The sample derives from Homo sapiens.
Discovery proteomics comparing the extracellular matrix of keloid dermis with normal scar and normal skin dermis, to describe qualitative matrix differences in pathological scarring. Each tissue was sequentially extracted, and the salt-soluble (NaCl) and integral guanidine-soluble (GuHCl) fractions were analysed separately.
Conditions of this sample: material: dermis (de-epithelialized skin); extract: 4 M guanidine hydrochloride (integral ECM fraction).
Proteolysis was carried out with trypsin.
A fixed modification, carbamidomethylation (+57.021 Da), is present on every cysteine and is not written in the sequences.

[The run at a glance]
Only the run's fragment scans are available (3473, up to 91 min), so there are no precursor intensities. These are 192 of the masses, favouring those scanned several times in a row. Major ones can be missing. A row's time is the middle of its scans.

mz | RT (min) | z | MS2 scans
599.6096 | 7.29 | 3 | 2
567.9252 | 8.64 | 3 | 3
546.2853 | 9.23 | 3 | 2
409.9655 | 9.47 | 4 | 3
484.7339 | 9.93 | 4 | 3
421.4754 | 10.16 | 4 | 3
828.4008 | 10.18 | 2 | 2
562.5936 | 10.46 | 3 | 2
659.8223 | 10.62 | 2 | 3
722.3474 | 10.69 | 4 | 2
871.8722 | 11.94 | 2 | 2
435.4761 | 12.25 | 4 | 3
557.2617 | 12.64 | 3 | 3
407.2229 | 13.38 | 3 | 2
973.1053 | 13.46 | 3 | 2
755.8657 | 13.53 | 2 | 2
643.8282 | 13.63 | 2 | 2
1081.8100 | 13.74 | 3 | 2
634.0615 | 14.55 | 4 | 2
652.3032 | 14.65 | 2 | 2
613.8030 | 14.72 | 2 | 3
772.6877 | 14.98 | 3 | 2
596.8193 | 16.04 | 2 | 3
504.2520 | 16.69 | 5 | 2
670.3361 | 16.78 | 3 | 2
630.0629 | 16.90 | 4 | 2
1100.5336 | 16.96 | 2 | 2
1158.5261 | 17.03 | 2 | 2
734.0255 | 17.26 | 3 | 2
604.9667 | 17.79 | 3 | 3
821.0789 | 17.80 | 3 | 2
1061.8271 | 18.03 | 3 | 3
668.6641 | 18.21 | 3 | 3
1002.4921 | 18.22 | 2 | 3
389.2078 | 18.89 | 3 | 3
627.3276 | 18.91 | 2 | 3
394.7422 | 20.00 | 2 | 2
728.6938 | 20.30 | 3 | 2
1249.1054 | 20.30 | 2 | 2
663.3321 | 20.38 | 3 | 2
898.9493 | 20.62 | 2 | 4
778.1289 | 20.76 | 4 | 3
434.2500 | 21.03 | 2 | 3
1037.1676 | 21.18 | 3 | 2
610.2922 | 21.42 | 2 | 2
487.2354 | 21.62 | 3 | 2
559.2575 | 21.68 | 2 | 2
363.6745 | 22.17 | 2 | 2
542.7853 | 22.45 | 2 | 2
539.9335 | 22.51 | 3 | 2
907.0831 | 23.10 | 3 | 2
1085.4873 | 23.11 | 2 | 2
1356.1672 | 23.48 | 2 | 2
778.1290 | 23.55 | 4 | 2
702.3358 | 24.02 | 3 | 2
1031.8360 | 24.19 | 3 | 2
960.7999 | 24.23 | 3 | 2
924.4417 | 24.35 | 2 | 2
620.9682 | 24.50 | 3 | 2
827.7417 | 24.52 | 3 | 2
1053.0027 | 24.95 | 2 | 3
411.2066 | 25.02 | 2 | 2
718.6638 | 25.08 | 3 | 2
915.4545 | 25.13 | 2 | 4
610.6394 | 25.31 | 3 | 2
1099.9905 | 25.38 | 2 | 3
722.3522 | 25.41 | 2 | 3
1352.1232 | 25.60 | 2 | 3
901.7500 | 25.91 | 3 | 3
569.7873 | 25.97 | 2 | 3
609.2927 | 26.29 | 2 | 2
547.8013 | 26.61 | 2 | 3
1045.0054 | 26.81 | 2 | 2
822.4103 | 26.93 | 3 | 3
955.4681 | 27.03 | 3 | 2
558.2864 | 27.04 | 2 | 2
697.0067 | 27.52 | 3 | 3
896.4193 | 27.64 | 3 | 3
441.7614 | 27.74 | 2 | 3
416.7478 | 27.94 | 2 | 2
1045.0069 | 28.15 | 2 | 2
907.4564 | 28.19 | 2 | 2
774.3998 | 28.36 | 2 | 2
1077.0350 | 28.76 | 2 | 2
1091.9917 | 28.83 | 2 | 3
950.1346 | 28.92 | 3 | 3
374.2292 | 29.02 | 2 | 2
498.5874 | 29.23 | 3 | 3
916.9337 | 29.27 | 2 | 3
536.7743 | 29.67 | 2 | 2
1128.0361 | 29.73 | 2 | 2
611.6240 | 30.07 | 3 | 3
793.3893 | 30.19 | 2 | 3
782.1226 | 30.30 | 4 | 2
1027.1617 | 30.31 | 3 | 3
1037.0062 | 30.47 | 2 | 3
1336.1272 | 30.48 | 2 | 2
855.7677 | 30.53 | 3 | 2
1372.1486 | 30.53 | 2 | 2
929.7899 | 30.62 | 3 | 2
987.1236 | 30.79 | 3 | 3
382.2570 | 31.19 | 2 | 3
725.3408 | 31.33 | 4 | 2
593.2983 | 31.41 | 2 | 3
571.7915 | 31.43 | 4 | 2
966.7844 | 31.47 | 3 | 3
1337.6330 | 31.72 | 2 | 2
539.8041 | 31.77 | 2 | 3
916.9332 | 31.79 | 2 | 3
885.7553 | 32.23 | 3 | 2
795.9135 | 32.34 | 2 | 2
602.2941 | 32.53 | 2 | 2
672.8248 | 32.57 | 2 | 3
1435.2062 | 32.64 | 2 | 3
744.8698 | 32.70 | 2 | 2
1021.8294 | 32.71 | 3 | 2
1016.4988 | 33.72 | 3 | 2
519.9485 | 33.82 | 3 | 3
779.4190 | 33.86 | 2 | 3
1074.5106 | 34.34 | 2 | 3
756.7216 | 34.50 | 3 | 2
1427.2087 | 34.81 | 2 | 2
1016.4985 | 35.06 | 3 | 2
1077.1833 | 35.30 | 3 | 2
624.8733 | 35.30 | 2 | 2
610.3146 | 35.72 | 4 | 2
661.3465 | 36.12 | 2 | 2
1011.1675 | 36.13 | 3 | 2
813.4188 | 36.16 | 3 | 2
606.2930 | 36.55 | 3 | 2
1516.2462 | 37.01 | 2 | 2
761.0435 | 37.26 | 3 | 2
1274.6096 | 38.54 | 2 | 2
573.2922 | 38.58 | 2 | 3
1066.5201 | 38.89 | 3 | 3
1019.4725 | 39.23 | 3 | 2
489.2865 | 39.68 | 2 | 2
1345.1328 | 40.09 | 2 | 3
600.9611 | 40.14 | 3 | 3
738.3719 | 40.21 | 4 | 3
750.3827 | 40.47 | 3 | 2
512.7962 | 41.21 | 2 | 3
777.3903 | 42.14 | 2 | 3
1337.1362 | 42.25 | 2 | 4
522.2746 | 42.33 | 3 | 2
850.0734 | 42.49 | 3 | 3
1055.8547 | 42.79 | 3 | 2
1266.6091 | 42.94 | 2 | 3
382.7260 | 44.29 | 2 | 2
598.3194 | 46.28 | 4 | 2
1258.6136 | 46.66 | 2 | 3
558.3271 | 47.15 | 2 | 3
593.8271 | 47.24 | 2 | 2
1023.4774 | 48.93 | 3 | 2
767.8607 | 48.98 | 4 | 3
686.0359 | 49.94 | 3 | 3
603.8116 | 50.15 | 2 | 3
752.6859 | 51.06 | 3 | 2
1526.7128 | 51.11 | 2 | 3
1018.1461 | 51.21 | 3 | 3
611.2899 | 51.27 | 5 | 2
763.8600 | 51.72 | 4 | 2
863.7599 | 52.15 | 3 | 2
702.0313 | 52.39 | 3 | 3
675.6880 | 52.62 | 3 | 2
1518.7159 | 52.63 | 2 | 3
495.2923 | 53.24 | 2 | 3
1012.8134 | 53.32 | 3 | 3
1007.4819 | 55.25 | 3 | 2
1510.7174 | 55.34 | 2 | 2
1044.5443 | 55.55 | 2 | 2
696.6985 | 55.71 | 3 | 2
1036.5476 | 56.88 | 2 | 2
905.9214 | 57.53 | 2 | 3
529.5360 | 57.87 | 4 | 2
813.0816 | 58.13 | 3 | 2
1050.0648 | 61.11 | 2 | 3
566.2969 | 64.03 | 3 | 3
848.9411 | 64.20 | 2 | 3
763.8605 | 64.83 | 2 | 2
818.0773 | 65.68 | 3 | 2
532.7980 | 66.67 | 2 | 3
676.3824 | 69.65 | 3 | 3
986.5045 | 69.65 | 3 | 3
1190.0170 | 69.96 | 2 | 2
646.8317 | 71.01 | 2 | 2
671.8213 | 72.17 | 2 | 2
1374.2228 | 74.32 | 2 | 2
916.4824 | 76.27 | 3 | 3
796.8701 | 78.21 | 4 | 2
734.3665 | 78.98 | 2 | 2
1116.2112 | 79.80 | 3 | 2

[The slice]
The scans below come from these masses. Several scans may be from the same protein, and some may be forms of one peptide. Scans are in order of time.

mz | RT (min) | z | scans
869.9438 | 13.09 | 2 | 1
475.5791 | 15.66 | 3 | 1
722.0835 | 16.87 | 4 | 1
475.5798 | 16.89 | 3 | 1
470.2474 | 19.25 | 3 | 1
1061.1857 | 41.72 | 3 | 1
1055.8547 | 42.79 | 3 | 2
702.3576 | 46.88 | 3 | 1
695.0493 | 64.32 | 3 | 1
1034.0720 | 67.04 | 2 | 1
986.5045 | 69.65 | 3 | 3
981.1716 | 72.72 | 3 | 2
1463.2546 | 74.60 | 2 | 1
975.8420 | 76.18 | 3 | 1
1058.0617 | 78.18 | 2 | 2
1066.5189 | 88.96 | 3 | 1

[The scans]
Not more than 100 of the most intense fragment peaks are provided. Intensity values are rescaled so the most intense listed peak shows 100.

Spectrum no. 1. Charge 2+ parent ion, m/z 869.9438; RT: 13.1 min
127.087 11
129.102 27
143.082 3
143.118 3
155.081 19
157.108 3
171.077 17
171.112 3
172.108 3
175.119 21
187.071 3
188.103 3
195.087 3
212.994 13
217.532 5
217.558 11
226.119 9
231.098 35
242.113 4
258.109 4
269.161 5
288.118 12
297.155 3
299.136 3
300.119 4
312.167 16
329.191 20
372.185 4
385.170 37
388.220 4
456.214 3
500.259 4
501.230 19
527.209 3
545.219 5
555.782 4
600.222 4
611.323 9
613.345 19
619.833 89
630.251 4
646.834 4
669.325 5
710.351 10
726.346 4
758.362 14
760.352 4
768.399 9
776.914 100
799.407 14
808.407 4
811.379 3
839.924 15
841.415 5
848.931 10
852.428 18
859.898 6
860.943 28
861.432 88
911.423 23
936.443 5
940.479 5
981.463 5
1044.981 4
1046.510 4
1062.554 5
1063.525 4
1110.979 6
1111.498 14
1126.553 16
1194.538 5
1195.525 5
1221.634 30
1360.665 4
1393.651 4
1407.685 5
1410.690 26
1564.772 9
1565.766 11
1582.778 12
Annotated peaks: y15^2 = 776.914, y12^2 = 619.833, precursor-NH3^2 = 861.432, b12-H2O = 1221.634, precursor-H2O^2 = 860.943, b14 = 1410.690, y1 = 175.119, y3 = 329.191, y6 = 613.345, b5 = 501.230, int(PG) = 155.081, int(P[+15.9949]G) = 171.077, y3-NH3 = 312.167, b11 = 1126.553, y8 = 799.407, b16 iso1 = 1565.766, int(PG-CO) = 127.087, b12-H2O^2 = 611.323, b16 = 1564.772, y15-NH3^2 = 768.399, b9 = 940.479, y14-NH3 = 1407.685, y5 = 500.259, b14-NH3 = 1393.651, int(GEP[+15.9949]) = 300.119, b4 = 372.185, b3-H2O = 297.155, y1-H2O = 157.108, int(GL) = 171.112, int(P[+15.9949]G-CO) = 143.082, int(GL-CO) = 143.118, b2 = 187.071
Candidate peptides:
#1 GEKGEP[+15.9949]GLRGEIGNPGR	favoured
Protein: Collagen alpha-2(I) chain (COL1A2, P08123), if the peptide is right

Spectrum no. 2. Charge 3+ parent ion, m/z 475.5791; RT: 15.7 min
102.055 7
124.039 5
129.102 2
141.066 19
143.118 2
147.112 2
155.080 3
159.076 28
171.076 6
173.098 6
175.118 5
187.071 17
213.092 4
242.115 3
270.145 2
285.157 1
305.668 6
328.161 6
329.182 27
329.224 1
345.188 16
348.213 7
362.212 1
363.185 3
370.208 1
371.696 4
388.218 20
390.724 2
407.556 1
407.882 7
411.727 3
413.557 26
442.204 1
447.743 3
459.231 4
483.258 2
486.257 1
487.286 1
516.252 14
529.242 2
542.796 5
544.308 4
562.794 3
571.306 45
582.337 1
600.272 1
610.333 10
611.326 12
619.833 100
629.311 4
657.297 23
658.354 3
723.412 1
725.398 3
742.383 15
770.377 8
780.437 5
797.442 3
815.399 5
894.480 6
Annotated peaks: y12^2 = 619.833, y11^2 = 571.306, a2 = 159.076, y12^3 = 413.557, b2 = 187.071, y3 = 345.188, y5 = 516.252, y12-NH3^2 = 611.326, b6 = 610.333, imm E = 102.055, y3^2 = 173.098, y3-NH3 = 328.161, b6^2 = 305.668, int(P[+15.9949]G) = 171.076, y10^2 = 542.796, y1 = 175.118, y8 = 815.399, y4 = 459.231, y11-NH3^2 = 562.794, int(PG) = 155.080, y9^2 = 486.257, int(IGN) = 285.157, y4-NH3 = 442.204, a6 = 582.337
Candidate peptides:
#1 GEPGLRGEIGNP[+15.9949]GR	favoured
Protein: Collagen alpha-2(I) chain (COL1A2, P08123), if the peptide is right

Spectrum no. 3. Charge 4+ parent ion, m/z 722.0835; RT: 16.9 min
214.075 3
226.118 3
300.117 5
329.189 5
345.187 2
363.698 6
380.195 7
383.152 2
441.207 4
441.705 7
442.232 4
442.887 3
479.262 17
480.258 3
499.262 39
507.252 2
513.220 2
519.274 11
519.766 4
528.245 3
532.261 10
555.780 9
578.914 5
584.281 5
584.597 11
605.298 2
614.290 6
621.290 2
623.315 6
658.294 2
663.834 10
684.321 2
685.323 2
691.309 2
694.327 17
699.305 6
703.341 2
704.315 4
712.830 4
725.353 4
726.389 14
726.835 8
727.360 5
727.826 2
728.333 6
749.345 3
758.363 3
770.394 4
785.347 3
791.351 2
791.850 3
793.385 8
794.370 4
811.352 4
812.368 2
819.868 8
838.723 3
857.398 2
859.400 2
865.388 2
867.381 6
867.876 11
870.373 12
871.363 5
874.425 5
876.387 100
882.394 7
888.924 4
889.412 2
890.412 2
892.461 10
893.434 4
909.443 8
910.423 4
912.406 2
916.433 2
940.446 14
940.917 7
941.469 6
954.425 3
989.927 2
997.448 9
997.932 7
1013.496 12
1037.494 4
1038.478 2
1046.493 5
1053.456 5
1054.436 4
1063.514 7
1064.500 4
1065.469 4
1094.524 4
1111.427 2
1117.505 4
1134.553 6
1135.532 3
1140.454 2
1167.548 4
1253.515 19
Annotated peaks: y18^2 = 876.387, y5 = 499.262, b6 = 479.262, y18^3 = 584.597, y18-NH3^2 = 867.876, b11 = 892.461, y21^2 = 997.448, y17^2 = 819.868, b10 = 793.385, y15^2 = 726.835, y9^2 = 441.705, b5 = 380.195, b13 = 1063.514, y9 = 882.394, y6 = 614.290, y18-H2O^2 = 867.381, b14 = 1134.553, b8 = 623.315, y7 = 728.333, y11 = 1053.456, int(P[+15.9949]GE) = 300.117, int(P[+15.9949]GEAGR) = 584.281, b11-H2O = 874.425, b13-NH3 = 1046.493, y4 = 442.232, int(P[+15.9949]GVNG) = 441.207, b14-NH3 = 1117.505, y17-NH3^2 = 811.352, y8 = 785.347, y16^2 iso1 = 791.850, int(PGA) = 226.118, y14^2 = 691.309, y3 = 345.187, b20^2 = 859.400, y16^2 = 791.351, b8-H2O = 605.298, y22-NH3^2 = 1038.478, y9-NH3 = 865.388
Candidate peptides:
#1 GPPGAVGSP[+15.9949]GVNGAP[+15.9949]GEAGRDGNPGNDGPP[+15.9949]GR	favoured
Protein: Collagen alpha-2(I) chain (COL1A2, P08123), if the peptide is right

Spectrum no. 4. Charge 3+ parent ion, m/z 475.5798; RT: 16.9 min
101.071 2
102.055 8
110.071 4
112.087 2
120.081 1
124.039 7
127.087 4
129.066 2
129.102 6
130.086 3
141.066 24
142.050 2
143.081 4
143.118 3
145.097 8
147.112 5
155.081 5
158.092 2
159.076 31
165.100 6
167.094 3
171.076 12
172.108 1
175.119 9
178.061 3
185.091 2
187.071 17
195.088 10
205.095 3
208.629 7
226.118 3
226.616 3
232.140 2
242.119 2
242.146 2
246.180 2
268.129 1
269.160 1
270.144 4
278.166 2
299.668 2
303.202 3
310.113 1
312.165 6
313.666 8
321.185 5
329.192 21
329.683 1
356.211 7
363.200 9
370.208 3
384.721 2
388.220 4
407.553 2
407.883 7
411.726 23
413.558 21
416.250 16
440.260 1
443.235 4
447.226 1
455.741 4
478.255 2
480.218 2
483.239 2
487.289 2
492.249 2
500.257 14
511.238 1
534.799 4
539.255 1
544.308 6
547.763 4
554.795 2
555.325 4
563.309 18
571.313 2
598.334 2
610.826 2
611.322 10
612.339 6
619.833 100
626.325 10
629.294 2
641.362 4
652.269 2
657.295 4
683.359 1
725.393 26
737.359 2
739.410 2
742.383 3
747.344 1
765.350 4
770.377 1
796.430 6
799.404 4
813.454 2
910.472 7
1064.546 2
Annotated peaks: y12^2 = 619.833, a2 = 159.076, y12^3 = 413.558, y3 = 329.192, y11^2 = 563.309, b2 = 187.071, y5 = 500.257, int(P[+15.9949]G) = 171.076, y12-NH3^2 = 611.322, b6 = 626.325, y1 = 175.119, imm E = 102.055, b6^2 = 313.666, y3^2 = 165.100, y3-NH3 = 312.165, int(PG) = 155.081, int(PG-CO) = 127.087, y4 = 443.235, int(P[+15.9949]G-CO) = 143.081, y8 = 799.404, y10^2 = 534.799, y7 = 742.383, y12-H2O^2 = 610.826, y2 = 232.140, y5-NH3^2 = 242.119, y1-NH3 = 158.092, y11-NH3^2 = 554.795, imm R-NH3 = 112.087, y9^2 = 478.255, a6 = 598.334, int(P[+15.9949]GLR) = 440.260
Candidate peptides:
#1 GEP[+15.9949]GLRGEIGNPGR	favoured
Protein: Collagen alpha-2(I) chain (COL1A2, P08123), if the peptide is right

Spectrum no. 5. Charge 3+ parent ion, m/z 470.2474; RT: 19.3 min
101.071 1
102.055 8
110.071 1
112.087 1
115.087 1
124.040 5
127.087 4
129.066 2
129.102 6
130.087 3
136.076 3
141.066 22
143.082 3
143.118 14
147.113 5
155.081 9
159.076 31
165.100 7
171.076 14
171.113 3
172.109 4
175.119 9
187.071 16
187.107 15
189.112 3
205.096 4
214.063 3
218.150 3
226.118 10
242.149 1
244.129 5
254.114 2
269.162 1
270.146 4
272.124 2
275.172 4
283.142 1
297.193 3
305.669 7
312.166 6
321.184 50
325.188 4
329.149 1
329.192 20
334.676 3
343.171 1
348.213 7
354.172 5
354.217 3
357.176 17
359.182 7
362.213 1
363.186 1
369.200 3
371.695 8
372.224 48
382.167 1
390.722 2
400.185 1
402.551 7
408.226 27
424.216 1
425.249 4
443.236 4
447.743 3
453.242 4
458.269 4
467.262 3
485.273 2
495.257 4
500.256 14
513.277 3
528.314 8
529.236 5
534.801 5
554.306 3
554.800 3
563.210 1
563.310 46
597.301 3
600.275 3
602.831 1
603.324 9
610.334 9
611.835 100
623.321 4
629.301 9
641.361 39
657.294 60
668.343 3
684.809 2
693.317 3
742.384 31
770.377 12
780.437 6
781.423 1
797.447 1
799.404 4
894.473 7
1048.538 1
Annotated peaks: y12^2 = 611.835, y11^2 = 563.310, y7 = 742.384, a2 = 159.076, y12^3 = 408.226, y3 = 329.192, int(GIEG) = 357.176, b2 = 187.071, y5 = 500.256, y1 = 175.119, b6 = 610.334, y6 = 629.301, y12-NH3^2 = 603.324, imm E = 102.055, y7^2 = 371.695, y3^2 = 165.100, b6^2 = 305.669, y3-NH3 = 312.166, b8 = 780.437, y10^2 = 534.801, y8 = 799.404, y4 = 443.236, y11-NH3^2 = 554.800, y11-H2O^2 = 554.306, b8^2 = 390.722, y12-H2O^2 = 602.831, y7-NH3^2 = 363.186, imm R-NH3 = 112.087
Candidate peptides:
#1 GEPGLRGIEGNPGR	uncertain
#2 GEPGLRGEIGNPGR	outside chance
Two adjacent residues could be the other way round.

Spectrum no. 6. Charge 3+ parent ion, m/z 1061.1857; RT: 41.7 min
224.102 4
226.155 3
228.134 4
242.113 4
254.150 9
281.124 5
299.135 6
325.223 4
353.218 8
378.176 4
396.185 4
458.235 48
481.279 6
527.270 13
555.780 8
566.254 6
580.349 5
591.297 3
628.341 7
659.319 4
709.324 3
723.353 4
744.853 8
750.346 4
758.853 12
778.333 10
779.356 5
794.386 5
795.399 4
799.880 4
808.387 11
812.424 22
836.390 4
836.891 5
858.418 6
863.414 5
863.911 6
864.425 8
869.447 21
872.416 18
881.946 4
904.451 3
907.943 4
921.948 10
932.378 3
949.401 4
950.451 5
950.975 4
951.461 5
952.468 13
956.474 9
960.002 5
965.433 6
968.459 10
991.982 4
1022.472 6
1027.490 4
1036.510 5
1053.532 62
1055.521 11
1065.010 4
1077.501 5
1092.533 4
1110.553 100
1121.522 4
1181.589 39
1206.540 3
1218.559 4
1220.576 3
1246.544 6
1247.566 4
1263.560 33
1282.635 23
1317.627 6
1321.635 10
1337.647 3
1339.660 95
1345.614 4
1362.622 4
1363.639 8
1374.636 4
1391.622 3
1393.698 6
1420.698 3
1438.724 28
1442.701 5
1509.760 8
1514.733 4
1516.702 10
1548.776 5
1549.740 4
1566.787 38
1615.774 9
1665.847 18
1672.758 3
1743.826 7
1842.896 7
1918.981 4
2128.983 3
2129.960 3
Annotated peaks: y12 = 1110.553, y15 = 1339.660, y11 = 1053.532, y4 = 458.235, y13 = 1181.589, y18 = 1566.787, b14 = 1263.560, y16 = 1438.724, y14 = 1282.635, y8 = 812.424, y9 = 869.447, b20^2 = 872.416, y19 = 1665.847, y11^2 = 527.270, b17^2 = 758.853, precursor-NH3^3 = 1055.521, b18^2 = 808.387, b17 = 1516.702, b9 = 778.333, b21^2 = 921.948, y15-H2O = 1321.635, int(PGV) = 254.150, b18 = 1615.774, y10 = 956.474, y12^2 = 555.780, y17 = 1509.760, int(PGVV) = 353.218, b21 = 1842.896, y6 = 628.341, b20 = 1743.826, b20-NH3^2 = 863.911, b7 = 566.254, y31^2 = 1393.698, int(PGVVGA) = 481.279, b4 = 299.135, b24^2 = 1036.510, y22^2 = 960.002, b19^2 = 836.891, y18-H2O = 1548.776, b12 = 1077.501, b20-H2O^2 = 863.414, b4-H2O = 281.124, b5 = 396.185, b5-H2O = 378.176, y22 = 1918.981, b24-H2O^2 = 1027.490, b23-H2O^2 = 991.982, b11 = 949.401, b3 = 242.113, b25^2 = 1065.010, b18-NH3^2 = 799.880, b3-H2O = 224.102, y8-NH3 = 795.399, b17-NH3^2 = 750.346, int(VGA) = 228.134, y12-H2O = 1092.533, b11-NH3 = 932.378, b16^2 = 709.324, y13^2 = 591.297
Candidate peptides:
#1 GPSGPP[+15.9949]GPDGNKGEPGVVGAVGTAGPSGPSGLPGER	favoured
Protein: Collagen alpha-2(I) chain (COL1A2, P08123), if the peptide is right

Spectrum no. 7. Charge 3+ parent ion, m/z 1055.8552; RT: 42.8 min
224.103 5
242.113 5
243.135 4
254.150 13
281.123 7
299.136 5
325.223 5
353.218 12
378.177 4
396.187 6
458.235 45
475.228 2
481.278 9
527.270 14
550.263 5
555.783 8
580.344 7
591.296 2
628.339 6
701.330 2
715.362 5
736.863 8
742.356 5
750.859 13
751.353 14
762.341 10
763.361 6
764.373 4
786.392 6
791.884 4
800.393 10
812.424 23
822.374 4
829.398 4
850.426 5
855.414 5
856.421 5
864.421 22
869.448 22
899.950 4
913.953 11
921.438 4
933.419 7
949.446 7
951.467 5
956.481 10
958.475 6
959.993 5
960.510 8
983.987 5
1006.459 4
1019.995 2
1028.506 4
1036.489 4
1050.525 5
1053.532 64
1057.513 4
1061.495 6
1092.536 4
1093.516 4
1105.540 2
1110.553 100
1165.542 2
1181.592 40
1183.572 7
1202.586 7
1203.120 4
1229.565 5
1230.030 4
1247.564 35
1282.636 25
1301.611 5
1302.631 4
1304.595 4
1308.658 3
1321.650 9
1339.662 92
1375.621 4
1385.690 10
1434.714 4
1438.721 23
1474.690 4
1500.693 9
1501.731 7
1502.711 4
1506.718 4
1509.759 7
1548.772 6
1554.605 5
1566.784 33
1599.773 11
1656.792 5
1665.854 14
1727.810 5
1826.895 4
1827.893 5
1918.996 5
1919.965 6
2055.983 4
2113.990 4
Annotated peaks: y12 = 1110.553, y15 = 1339.662, y11 = 1053.532, y4 = 458.235, y13 = 1181.592, b14 = 1247.564, y18 = 1566.784, y14 = 1282.636, y16 = 1438.721, y8 = 812.424, b20^2 = 864.421, y9 = 869.448, y19 = 1665.854, y11^2 = 527.270, int(PGV) = 254.150, b17^2 = 750.859, int(PGVV) = 353.218, b18 = 1599.773, b21^2 = 913.953, y10 = 956.481, y31^2 = 1385.690, b18^2 = 800.393, b9 = 762.341, y15-H2O = 1321.650, b17 = 1500.693, int(PGVVGA) = 481.278, y12^2 = 555.783, b4-H2O = 281.123, b11 = 933.419, y17 = 1509.759, b5 = 396.187, y6 = 628.339, y18-H2O = 1548.772, b12 = 1061.495, b20 = 1727.810, b3 = 242.113, b19 = 1656.792, b7 = 550.263, b21 iso1 = 1827.893, b4 = 299.136, y7 = 715.362, y22^2 = 959.993, b3-H2O = 224.103, b14-H2O = 1229.565, y22 = 1918.996, b23-H2O^2 = 983.987, b20-H2O^2 = 855.414, y11-NH3 = 1036.489, y12-NH3 = 1093.516, b21 = 1826.895, b24^2 = 1028.506, b5-H2O = 378.177, y12-H2O = 1092.536, b24 = 2055.983, b18-NH3^2 = 791.884, y29^2 = 1308.658, b24-NH3^2 = 1019.995, y13^2 = 591.296, b26^2 = 1105.540, b6-H2O = 475.228, b16^2 = 701.330
Candidate peptides:
#1 GPSGPPGPDGNKGEPGVVGAVGTAGPSGPSGLPGER	secure
Protein: Collagen alpha-2(I) chain (COL1A2, P08123)

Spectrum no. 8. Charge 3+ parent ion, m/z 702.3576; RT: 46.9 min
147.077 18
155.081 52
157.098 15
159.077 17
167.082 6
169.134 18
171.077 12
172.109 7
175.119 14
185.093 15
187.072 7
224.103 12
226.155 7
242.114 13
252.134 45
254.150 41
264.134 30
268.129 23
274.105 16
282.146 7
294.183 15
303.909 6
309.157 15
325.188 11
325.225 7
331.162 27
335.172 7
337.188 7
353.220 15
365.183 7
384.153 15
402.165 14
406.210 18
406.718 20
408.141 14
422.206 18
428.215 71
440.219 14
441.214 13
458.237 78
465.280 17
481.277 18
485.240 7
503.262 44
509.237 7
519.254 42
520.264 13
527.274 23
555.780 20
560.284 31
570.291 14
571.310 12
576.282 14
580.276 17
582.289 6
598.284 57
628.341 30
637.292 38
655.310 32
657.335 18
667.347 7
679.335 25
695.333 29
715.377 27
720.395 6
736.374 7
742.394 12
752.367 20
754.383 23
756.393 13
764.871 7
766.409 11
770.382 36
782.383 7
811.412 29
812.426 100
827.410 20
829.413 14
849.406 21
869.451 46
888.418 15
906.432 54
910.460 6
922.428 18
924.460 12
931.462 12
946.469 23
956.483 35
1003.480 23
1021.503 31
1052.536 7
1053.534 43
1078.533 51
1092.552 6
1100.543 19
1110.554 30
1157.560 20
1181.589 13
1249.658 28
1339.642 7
Against scan 7, the neutral mass is about 1060.49 Da lighter. Shared peaks include scan 7's y8, y9, y10, y11, y11^2, y12, y12^2 and y13. Shifted by that mass: that scan's b14 to 187.072 (b2 here), b21 to 766.409 (b9 here).
Annotated peaks: y8 = 812.426, y4 = 458.237, y9 = 869.451, y11 = 1053.534, int(PGV) = 254.150, y10 = 956.483, y12 = 1110.554, y6 = 628.341, y7 = 715.377, y11^2 = 527.274, y12^2 = 555.780, y8^2 = 406.718, b5-H2O = 422.206, int(PGVVGA) = 481.277, a2 = 159.077, int(PGVV) = 353.220, b5 = 440.219, y1 = 175.119, int(GPS) = 242.114, y13 = 1181.589, y4-NH3 = 441.214, int(GPS-H2O) = 224.103, b9 = 766.409, int(GLPG) = 325.188, b8 = 667.347, b2 = 187.072, b13 = 1052.536, y12-H2O = 1092.552, y13-H2O^2 = 582.289
Candidate peptides:
#1 GEPGVVGAVGTAGPSGPSGLPGER	secure
Protein: Collagen alpha-2(I) chain (COL1A2, P08123)

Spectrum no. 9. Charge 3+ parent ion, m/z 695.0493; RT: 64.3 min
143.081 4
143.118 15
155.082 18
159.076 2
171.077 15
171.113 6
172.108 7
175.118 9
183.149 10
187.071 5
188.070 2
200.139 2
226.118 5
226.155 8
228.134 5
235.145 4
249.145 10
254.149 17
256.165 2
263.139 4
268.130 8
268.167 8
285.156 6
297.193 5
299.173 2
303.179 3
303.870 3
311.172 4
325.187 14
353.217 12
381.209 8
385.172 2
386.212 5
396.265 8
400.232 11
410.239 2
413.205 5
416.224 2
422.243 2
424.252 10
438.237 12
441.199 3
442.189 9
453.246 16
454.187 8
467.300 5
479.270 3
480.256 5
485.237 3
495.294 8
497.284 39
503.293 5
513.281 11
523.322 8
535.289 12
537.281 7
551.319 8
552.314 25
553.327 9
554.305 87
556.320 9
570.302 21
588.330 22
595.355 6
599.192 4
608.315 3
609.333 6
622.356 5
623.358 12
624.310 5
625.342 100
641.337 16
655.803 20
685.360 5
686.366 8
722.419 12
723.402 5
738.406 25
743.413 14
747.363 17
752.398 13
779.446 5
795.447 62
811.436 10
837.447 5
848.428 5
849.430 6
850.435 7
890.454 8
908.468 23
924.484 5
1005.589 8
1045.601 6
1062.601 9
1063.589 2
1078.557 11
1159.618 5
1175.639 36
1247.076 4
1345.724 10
Annotated peaks: y7 = 625.342, y6 = 554.305, y9 = 795.447, y5 = 497.284, y13 = 1175.639, b7 = 552.314, b11 = 908.468, y13^2 = 588.330, int(PG) = 155.082, int(PGV) = 254.149, int(PGVAGA) = 453.246, int(P[+15.9949]G) = 171.077, a2 = 143.118, b4 = 325.187, b8 = 623.358, b9 = 722.419, int(P[+15.9949]GPLG) = 438.237, y4 = 400.232, b13 = 1078.557, b5 = 424.252, b16 = 1345.724, y5^2 = 249.145, y1 = 175.118, y12 = 1062.601, int(P[+15.9949]GP) = 268.130, int(P[+15.9949]GPLGI) = 551.319, y11 = 1005.589, b3 = 268.167, b6 = 495.294, y6-NH3 = 537.281, b2 = 171.113, int(GVAG) = 285.156, a8 = 595.355, int(GVA) = 228.134, a6 = 467.300, int(AGP) = 226.118, int(GE) = 187.071, y11^2 = 503.293, y5-NH3 = 480.256, a4 = 297.193, b10 = 779.446, int(P[+15.9949]G-CO) = 143.081, y7-NH3 = 608.315, y3 = 303.179, int(VAGA) = 299.173, int(GE-CO) = 159.076
Candidate peptides:
#1 GLPGVAGAVGEP[+15.9949]GPLGIAGPPGAR	probable
Protein: Collagen alpha-2(I) chain (COL1A2, P08123)

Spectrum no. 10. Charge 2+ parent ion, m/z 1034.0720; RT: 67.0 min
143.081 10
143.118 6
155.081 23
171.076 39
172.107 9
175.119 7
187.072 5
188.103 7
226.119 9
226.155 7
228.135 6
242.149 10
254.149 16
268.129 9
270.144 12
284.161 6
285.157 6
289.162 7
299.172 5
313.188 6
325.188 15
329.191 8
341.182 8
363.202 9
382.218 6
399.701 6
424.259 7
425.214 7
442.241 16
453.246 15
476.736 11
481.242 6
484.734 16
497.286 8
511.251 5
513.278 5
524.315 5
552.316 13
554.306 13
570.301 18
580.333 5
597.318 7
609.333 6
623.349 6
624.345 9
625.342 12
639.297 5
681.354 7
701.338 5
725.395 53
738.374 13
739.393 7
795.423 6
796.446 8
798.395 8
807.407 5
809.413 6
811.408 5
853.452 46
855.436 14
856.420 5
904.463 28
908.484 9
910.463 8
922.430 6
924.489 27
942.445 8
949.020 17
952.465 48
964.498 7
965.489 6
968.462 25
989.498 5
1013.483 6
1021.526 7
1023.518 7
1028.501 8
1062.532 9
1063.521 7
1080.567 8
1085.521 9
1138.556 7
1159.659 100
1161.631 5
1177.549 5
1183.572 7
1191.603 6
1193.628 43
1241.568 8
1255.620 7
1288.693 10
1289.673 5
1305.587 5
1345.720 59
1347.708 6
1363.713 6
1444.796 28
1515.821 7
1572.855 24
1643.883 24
Against scan 9, the neutral mass is about 16.00 Da lighter. Recurring here: scan 9's b5, b7, b8, b11, y1, y5, y6 and y7. Moved by the same mass, divided by the ion's charge: scan 9's y13 to 1159.659, y13^2 to 580.333.
Annotated peaks: y13 = 1159.659, y15 = 1345.720, y16 = 1444.796, y18 = 1572.855, y19 = 1643.883, y22^2 = 949.020, int(PGV) = 254.149, b4 = 325.188, int(PGVAGA) = 453.246, b7 = 552.316, y6 = 554.306, y7 = 625.342, y14 = 1288.693, int(GIA) = 242.149, b11 = 908.484, int(AGP) = 226.119, y5 = 497.286, b5 = 424.259, y1 = 175.119, y17 = 1515.821, y4-H2O = 382.218, int(GVAG) = 285.157, b8 = 623.349, int(GVA) = 228.135, a2 = 143.118, y13^2 = 580.333, a7 = 524.315, int(VAGA) = 299.172
Candidate peptides:
#1 GLPGVAGAVGEPGPLGIAGPPGAR	secure
Protein: Collagen alpha-2(I) chain (COL1A2, P08123)

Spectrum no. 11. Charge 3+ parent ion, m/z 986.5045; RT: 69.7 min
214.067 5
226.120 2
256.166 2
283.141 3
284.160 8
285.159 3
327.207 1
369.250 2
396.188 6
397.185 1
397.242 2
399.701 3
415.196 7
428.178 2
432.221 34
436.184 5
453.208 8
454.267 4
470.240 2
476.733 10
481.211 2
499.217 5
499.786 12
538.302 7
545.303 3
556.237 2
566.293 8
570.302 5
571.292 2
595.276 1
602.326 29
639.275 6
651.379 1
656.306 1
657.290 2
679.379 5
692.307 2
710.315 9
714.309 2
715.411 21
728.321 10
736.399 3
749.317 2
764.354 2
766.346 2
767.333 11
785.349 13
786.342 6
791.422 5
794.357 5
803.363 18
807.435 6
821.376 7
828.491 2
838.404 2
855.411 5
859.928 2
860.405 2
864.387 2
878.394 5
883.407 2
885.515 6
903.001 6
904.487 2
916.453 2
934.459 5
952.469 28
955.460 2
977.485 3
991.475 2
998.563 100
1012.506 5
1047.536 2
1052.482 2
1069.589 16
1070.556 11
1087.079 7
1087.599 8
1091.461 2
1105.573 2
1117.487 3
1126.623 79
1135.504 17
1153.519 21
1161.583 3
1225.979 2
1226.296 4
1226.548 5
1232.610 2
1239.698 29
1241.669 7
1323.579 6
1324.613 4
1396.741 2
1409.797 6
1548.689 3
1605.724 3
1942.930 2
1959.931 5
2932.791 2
Annotated peaks: y10 = 998.563, y12 = 1126.623, y4 = 432.221, y6 = 602.326, y13 = 1239.698, b14 = 1153.519, y7 = 715.411, b14-H2O = 1135.504, y11 = 1069.589, b10 = 785.349, y10^2 = 499.786, b10-H2O = 767.333, b9 = 728.321, b9-H2O = 710.315, int(P[+15.9949]GI) = 284.160, int(P[+15.9949]GPQGL) = 566.293, int(P[+15.9949]GPQG) = 453.208, y23^2 = 1087.079, y4-NH3 = 415.196, b8-H2O = 639.275, int(P[+15.9949]GPQ) = 396.188, b16 = 1323.579, y9 = 885.515, y19^2 = 903.001, y15 = 1409.797, b23 = 1959.931, b6 = 499.217, int(P[+15.9949]GILG) = 454.267, int(GPQ) = 283.141, y5 = 545.303, b19 = 1605.724, b18 = 1548.689, b7 = 556.237, b23-NH3 = 1942.930, b6-H2O = 481.211, int(PQ) = 226.120, b13 = 1052.482, b11-H2O = 864.387, int(P[+15.9949]GIL) = 397.242, b8 = 657.290, b5 = 428.178, y8 = 828.491
Candidate peptides:
#1 GPSGEAGTAGPP[+15.9949]GTP[+15.9949]GPQGLLGAP[+15.9949]GILGLP[+15.9949]GSR	favoured
Protein: Collagen alpha-2(I) chain (COL1A2, P08123), if the peptide is right

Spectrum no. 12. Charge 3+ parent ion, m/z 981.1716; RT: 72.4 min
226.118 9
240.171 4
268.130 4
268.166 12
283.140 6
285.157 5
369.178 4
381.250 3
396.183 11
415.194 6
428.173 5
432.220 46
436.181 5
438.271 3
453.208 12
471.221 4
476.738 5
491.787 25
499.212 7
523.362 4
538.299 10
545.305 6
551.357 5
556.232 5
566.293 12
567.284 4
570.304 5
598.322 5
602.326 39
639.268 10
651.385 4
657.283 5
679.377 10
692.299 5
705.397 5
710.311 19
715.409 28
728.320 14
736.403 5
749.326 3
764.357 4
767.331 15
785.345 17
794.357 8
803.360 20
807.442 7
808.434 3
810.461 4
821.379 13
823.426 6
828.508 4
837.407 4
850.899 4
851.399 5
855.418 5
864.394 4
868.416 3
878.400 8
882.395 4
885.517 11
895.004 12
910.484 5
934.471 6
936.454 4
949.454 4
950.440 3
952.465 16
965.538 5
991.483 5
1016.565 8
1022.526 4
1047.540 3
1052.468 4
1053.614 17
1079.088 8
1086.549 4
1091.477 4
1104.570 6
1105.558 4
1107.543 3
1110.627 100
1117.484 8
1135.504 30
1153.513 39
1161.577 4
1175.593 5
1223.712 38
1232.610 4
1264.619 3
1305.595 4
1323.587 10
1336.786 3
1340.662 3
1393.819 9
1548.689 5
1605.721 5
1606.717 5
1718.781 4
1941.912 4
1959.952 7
Annotated peaks: y12 = 1110.627, y4 = 432.220, y6 = 602.326, b14 = 1153.513, y13 = 1223.712, b14-H2O = 1135.504, y7 = 715.409, y10^2 = 491.787, b9-H2O = 710.311, y11 = 1053.614, b10 = 785.345, b10-H2O = 767.331, b9 = 728.320, int(P[+15.9949]GPQG) = 453.208, y19^2 = 895.004, int(PGI) = 268.166, int(P[+15.9949]GPQGL) = 566.293, y9 = 885.517, b16 = 1323.587, b8-H2O = 639.268, y15 = 1393.819, int(PQ) = 226.118, y23^2 = 1079.088, b6 = 499.212, b23 = 1959.952, int(GPQ) = 283.140, y4-NH3 = 415.194, y5 = 545.305, b19 iso1 = 1606.717, b5 = 428.173, b19 = 1605.721, b18 = 1548.689, b7 = 556.232, y10-NH3 = 965.538, b8 = 657.283, int(PGILGL) = 551.357, b13 = 1052.468, b20 = 1718.781, b23-H2O = 1941.912, b11 = 882.395, b11-H2O = 864.394, a6 = 471.221, int(PP[+15.9949]GT) = 369.178, int(GPP[+15.9949]) = 268.130, y14 = 1336.786, int(PGIL) = 381.250, int(PGILG) = 438.271
Candidate peptides:
#1 GPSGEAGTAGPP[+15.9949]GTP[+15.9949]GPQGLLGAPGILGLP[+15.9949]GSR	favoured
Protein: Collagen alpha-2(I) chain (COL1A2, P08123), if the peptide is right

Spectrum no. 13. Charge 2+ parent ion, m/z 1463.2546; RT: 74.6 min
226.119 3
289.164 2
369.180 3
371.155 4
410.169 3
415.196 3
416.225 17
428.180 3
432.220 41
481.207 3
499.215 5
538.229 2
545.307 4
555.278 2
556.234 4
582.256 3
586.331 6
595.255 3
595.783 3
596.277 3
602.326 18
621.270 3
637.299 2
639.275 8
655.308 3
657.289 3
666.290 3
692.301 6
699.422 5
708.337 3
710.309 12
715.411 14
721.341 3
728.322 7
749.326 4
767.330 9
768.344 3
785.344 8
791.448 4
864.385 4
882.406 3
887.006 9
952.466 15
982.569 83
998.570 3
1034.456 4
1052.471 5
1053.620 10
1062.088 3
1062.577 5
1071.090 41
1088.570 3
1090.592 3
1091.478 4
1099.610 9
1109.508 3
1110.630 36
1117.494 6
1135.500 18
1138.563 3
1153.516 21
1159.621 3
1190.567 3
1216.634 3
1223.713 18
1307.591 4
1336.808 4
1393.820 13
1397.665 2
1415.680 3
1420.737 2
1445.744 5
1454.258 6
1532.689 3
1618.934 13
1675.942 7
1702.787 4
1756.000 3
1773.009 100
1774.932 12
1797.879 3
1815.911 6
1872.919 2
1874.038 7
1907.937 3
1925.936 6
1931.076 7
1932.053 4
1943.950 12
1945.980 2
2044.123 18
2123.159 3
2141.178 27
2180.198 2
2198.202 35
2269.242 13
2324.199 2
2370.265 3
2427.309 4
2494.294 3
Annotated peaks: y19 = 1773.009, y10 = 982.569, y23^2 = 1071.090, y4 = 432.220, y12 = 1110.630, y24 = 2198.202, y23 = 2141.178, b14 = 1153.516, y6 = 602.326, y22 = 2044.123, b14-H2O = 1135.500, y13 = 1223.713, y7 = 715.411, y15 = 1393.820, y17 = 1618.934, y25 = 2269.242, b23 = 1943.950, b9-H2O = 710.309, y11 = 1053.620, b10-H2O = 767.330, y24^2 = 1099.610, y19^2 = 887.006, b8-H2O = 639.275, b10 = 785.344, b9 = 728.322, y20 = 1874.038, y18 = 1675.942, y21 = 1931.076, b23-H2O = 1925.936, b21 = 1815.911, precursor-H2O^2 = 1454.258, b13 = 1052.471, y23-NH3^2 = 1062.577, b6 = 499.215, b16 = 1307.591, y14 = 1336.808, b20 = 1702.787, y27 = 2427.309, b7 = 556.234, b13-H2O = 1034.456, b11-H2O = 864.385, int(PSGE) = 371.155, y5 = 545.307, b29 = 2494.294, b18 = 1532.689, int(PP[+15.9949]GT) = 369.180, y4-NH3 = 415.196, y23-H2O = 2123.159, b8 = 657.289, y26 = 2370.265, y19-NH3 = 1756.000, b11 = 882.406, b21-H2O = 1797.879, int(PQ) = 226.119, y24-H2O^2 = 1090.592, b5 = 428.180, y23-H2O^2 = 1062.088, b6-H2O = 481.207, b5-H2O = 410.169, b22 = 1872.919, y24-H2O = 2180.198, b7-H2O = 538.229, b27 = 2324.199
Candidate peptides:
#1 GPSGEAGTAGPP[+15.9949]GTPGPQGLLGAPGILGLP[+15.9949]GSR	favoured
Protein: Collagen alpha-2(I) chain (COL1A2, P08123), if the peptide is right

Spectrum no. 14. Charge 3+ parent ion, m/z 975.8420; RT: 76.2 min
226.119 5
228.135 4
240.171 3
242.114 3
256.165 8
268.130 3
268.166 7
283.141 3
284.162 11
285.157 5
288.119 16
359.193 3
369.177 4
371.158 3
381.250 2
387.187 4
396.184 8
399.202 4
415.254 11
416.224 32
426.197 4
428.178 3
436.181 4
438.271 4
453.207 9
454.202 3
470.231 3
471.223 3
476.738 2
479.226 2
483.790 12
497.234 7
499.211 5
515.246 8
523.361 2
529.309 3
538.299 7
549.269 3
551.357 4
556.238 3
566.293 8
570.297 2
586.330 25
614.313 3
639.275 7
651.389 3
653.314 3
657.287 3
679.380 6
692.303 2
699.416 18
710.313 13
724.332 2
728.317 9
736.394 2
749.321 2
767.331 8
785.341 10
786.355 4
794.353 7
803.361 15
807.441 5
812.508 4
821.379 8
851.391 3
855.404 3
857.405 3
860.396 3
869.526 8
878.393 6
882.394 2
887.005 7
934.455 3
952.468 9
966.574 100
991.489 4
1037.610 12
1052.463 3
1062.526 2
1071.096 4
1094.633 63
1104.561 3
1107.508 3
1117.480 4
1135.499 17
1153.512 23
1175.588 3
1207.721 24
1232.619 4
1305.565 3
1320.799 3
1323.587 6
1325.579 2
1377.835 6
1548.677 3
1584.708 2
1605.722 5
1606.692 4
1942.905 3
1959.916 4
Annotated peaks: y10 = 966.574, y12 = 1094.633, y4 = 416.224, y6 = 586.330, y13 = 1207.721, b14 = 1153.512, y7 = 699.416, b14-H2O = 1135.499, b9-H2O = 710.313, y11 = 1037.610, y10^2 = 483.790, b10 = 785.341, b9 = 728.317, int(P[+15.9949]GPQG) = 453.207, y9 = 869.526, b10-H2O = 767.331, int(P[+15.9949]GPQGL) = 566.293, int(PGI) = 268.166, b8-H2O = 639.275, y19^2 = 887.005, y15 = 1377.835, b16 = 1323.587, int(PQ) = 226.119, b6 = 499.211, b19 = 1605.722, y6-NH3^2 = 285.157, y23^2 = 1071.096, int(PGILGL) = 551.357, y4-NH3 = 399.202, int(PGILG) = 438.271, b23 = 1959.916, int(PP[+15.9949]GT) = 369.177, y8 = 812.508, int(GPQ) = 283.141, a6 = 471.223, b7 = 556.238, b5 = 428.178, y5 = 529.309, b18 = 1548.677, b8 = 657.287, b13 = 1052.463, int(GPP[+15.9949]) = 268.130, int(PSGE) = 371.158, b3 = 242.114, b16-H2O = 1305.565, b23-NH3 = 1942.905, y14 = 1320.799, int(PGIL) = 381.250, b11 = 882.394
Candidate peptides:
#1 GPSGEAGTAGPP[+15.9949]GTP[+15.9949]GPQGLLGAPGILGLPGSR	favoured
Protein: Collagen alpha-2(I) chain (COL1A2, P08123), if the peptide is right

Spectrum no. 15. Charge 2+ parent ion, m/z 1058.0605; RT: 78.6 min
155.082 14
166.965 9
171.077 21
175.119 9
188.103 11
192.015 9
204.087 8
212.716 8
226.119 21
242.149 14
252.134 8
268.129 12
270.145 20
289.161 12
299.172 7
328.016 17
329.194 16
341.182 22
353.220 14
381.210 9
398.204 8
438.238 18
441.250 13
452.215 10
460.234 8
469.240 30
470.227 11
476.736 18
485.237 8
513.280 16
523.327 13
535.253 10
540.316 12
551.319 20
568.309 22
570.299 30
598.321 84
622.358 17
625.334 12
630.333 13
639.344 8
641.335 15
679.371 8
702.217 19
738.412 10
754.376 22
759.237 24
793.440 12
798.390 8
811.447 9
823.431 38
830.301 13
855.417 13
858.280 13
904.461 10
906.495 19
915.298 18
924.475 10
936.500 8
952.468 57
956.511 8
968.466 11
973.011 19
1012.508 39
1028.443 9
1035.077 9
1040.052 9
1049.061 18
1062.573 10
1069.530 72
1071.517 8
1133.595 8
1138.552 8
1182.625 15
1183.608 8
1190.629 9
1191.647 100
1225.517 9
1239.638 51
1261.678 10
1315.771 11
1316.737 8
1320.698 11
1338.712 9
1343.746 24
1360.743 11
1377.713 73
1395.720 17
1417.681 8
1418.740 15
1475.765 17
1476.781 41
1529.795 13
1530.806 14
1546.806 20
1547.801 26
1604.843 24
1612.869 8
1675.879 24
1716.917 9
Annotated peaks: y13 = 1191.647, y15 = 1377.713, y16 = 1476.781, int(P[+15.9949]GVAGA) = 469.240, y6 = 570.299, y17 = 1547.801, y18 = 1604.843, y19 = 1675.879, b4 = 341.182, b7 = 568.309, int(AGP) = 226.119, int(P[+15.9949]GPLGI) = 551.319, int(P[+15.9949]GV) = 270.145, y22^2 = 973.011, precursor-H2O^2 = 1049.061, int(P[+15.9949]GPLG) = 438.238, y5 = 513.280, y7 = 641.335, int(GIA) = 242.149, y17-NH3 = 1530.806, y17-H2O = 1529.795, int(P[+15.9949]GP) = 268.129, a7 = 540.316, y14 = 1320.698, b11 = 924.475, b9 = 738.412, y1 = 175.119, y9 = 811.447, int(P[+15.9949]GPL) = 381.210, int(P[+15.9949]GVAG) = 398.204, b8 = 639.344, int(VAGA) = 299.172
Candidate peptides:
#1 GLP[+15.9949]GVAGAVGEP[+15.9949]GPLGIAGPP[+15.9949]GAR	favoured
Protein: Collagen alpha-2(I) chain (COL1A2, P08123), if the peptide is right

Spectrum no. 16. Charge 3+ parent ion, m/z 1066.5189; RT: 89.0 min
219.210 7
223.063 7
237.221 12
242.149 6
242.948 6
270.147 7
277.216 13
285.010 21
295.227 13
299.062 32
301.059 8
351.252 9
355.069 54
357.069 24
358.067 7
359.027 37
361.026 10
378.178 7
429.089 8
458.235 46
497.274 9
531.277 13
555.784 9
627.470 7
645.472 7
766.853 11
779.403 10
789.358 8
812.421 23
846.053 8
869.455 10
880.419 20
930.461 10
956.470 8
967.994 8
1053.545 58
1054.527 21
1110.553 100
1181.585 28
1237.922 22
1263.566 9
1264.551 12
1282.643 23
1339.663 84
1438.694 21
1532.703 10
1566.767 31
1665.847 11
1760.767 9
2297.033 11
Annotated peaks: y12 = 1110.553, y15 = 1339.663, y11 = 1053.545, y4 = 458.235, y18 = 1566.767, y13 = 1181.585, y8 = 812.421, y14 = 1282.643, b34-H2O^2 = 1438.694, b20^2 = 880.419, b17^2 = 766.853, y19 = 1665.847, y9 = 869.455, b17 = 1532.703, b14 = 1263.566, y12^2 = 555.784, int(P[+15.9949]GVVGA) = 497.274, y10 = 956.470, y22^2 = 967.994, b5-H2O = 378.178, int(P[+15.9949]GV) = 270.147
Candidate peptides:
#1 GPSGPP[+15.9949]GPDGNKGEP[+15.9949]GVVGAVGTAGPSGPSGLPGER	outside chance
Protein: Collagen alpha-2(I) chain (COL1A2, P08123), if the peptide is right

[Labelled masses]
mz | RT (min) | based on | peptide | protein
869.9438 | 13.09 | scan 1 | GEKGEP[+15.9949]GLRGEIGNPGR (uncertain) | COL1A2, if the peptide is right
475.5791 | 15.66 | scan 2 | GEPGLRGEIGNP[+15.9949]GR (uncertain) | COL1A2, if the peptide is right
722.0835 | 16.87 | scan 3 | GPPGAVGSP[+15.9949]GVNGAP[+15.9949]GEAGRDGNPGNDGPP[+15.9949]GR (uncertain) | COL1A2, if the peptide is right
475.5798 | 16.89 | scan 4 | GEP[+15.9949]GLRGEIGNPGR (uncertain) | COL1A2, if the peptide is right
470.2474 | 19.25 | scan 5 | GEPGLRGIEGNPGR (only a guess) | -
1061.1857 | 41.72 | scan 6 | GPSGPP[+15.9949]GPDGNKGEPGVVGAVGTAGPSGPSGLPGER (uncertain) | COL1A2, if the peptide is right
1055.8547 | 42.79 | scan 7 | GPSGPPGPDGNKGEPGVVGAVGTAGPSGPSGLPGER | COL1A2
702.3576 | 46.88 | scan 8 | GEPGVVGAVGTAGPSGPSGLPGER | COL1A2
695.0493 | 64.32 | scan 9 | GLPGVAGAVGEP[+15.9949]GPLGIAGPPGAR | COL1A2
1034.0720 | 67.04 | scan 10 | GLPGVAGAVGEPGPLGIAGPPGAR | COL1A2
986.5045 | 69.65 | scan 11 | GPSGEAGTAGPP[+15.9949]GTP[+15.9949]GPQGLLGAP[+15.9949]GILGLP[+15.9949]GSR (uncertain) | COL1A2, if the peptide is right
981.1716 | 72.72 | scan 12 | GPSGEAGTAGPP[+15.9949]GTP[+15.9949]GPQGLLGAPGILGLP[+15.9949]GSR (uncertain) | COL1A2, if the peptide is right
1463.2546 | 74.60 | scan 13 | GPSGEAGTAGPP[+15.9949]GTPGPQGLLGAPGILGLP[+15.9949]GSR (uncertain) | COL1A2, if the peptide is right
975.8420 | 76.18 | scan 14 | GPSGEAGTAGPP[+15.9949]GTP[+15.9949]GPQGLLGAPGILGLPGSR (uncertain) | COL1A2, if the peptide is right
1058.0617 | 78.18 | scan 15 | GLP[+15.9949]GVAGAVGEP[+15.9949]GPLGIAGPP[+15.9949]GAR (uncertain) | COL1A2, if the peptide is right
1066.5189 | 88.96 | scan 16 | GPSGPP[+15.9949]GPDGNKGEP[+15.9949]GVVGAVGTAGPSGPSGLPGER (only a guess) | COL1A2, if the peptide is right

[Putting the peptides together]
- Scans 7, 8, 9 and 10: 3 peptides of Collagen alpha-2(I) chain (COL1A2, P08123). These scans cover residues 610-645 and 883-906 of its 1366 residues. Scans 1, 2, 3, 4, 6, 11, 12, 13, 14, 15 and 16 may belong here too.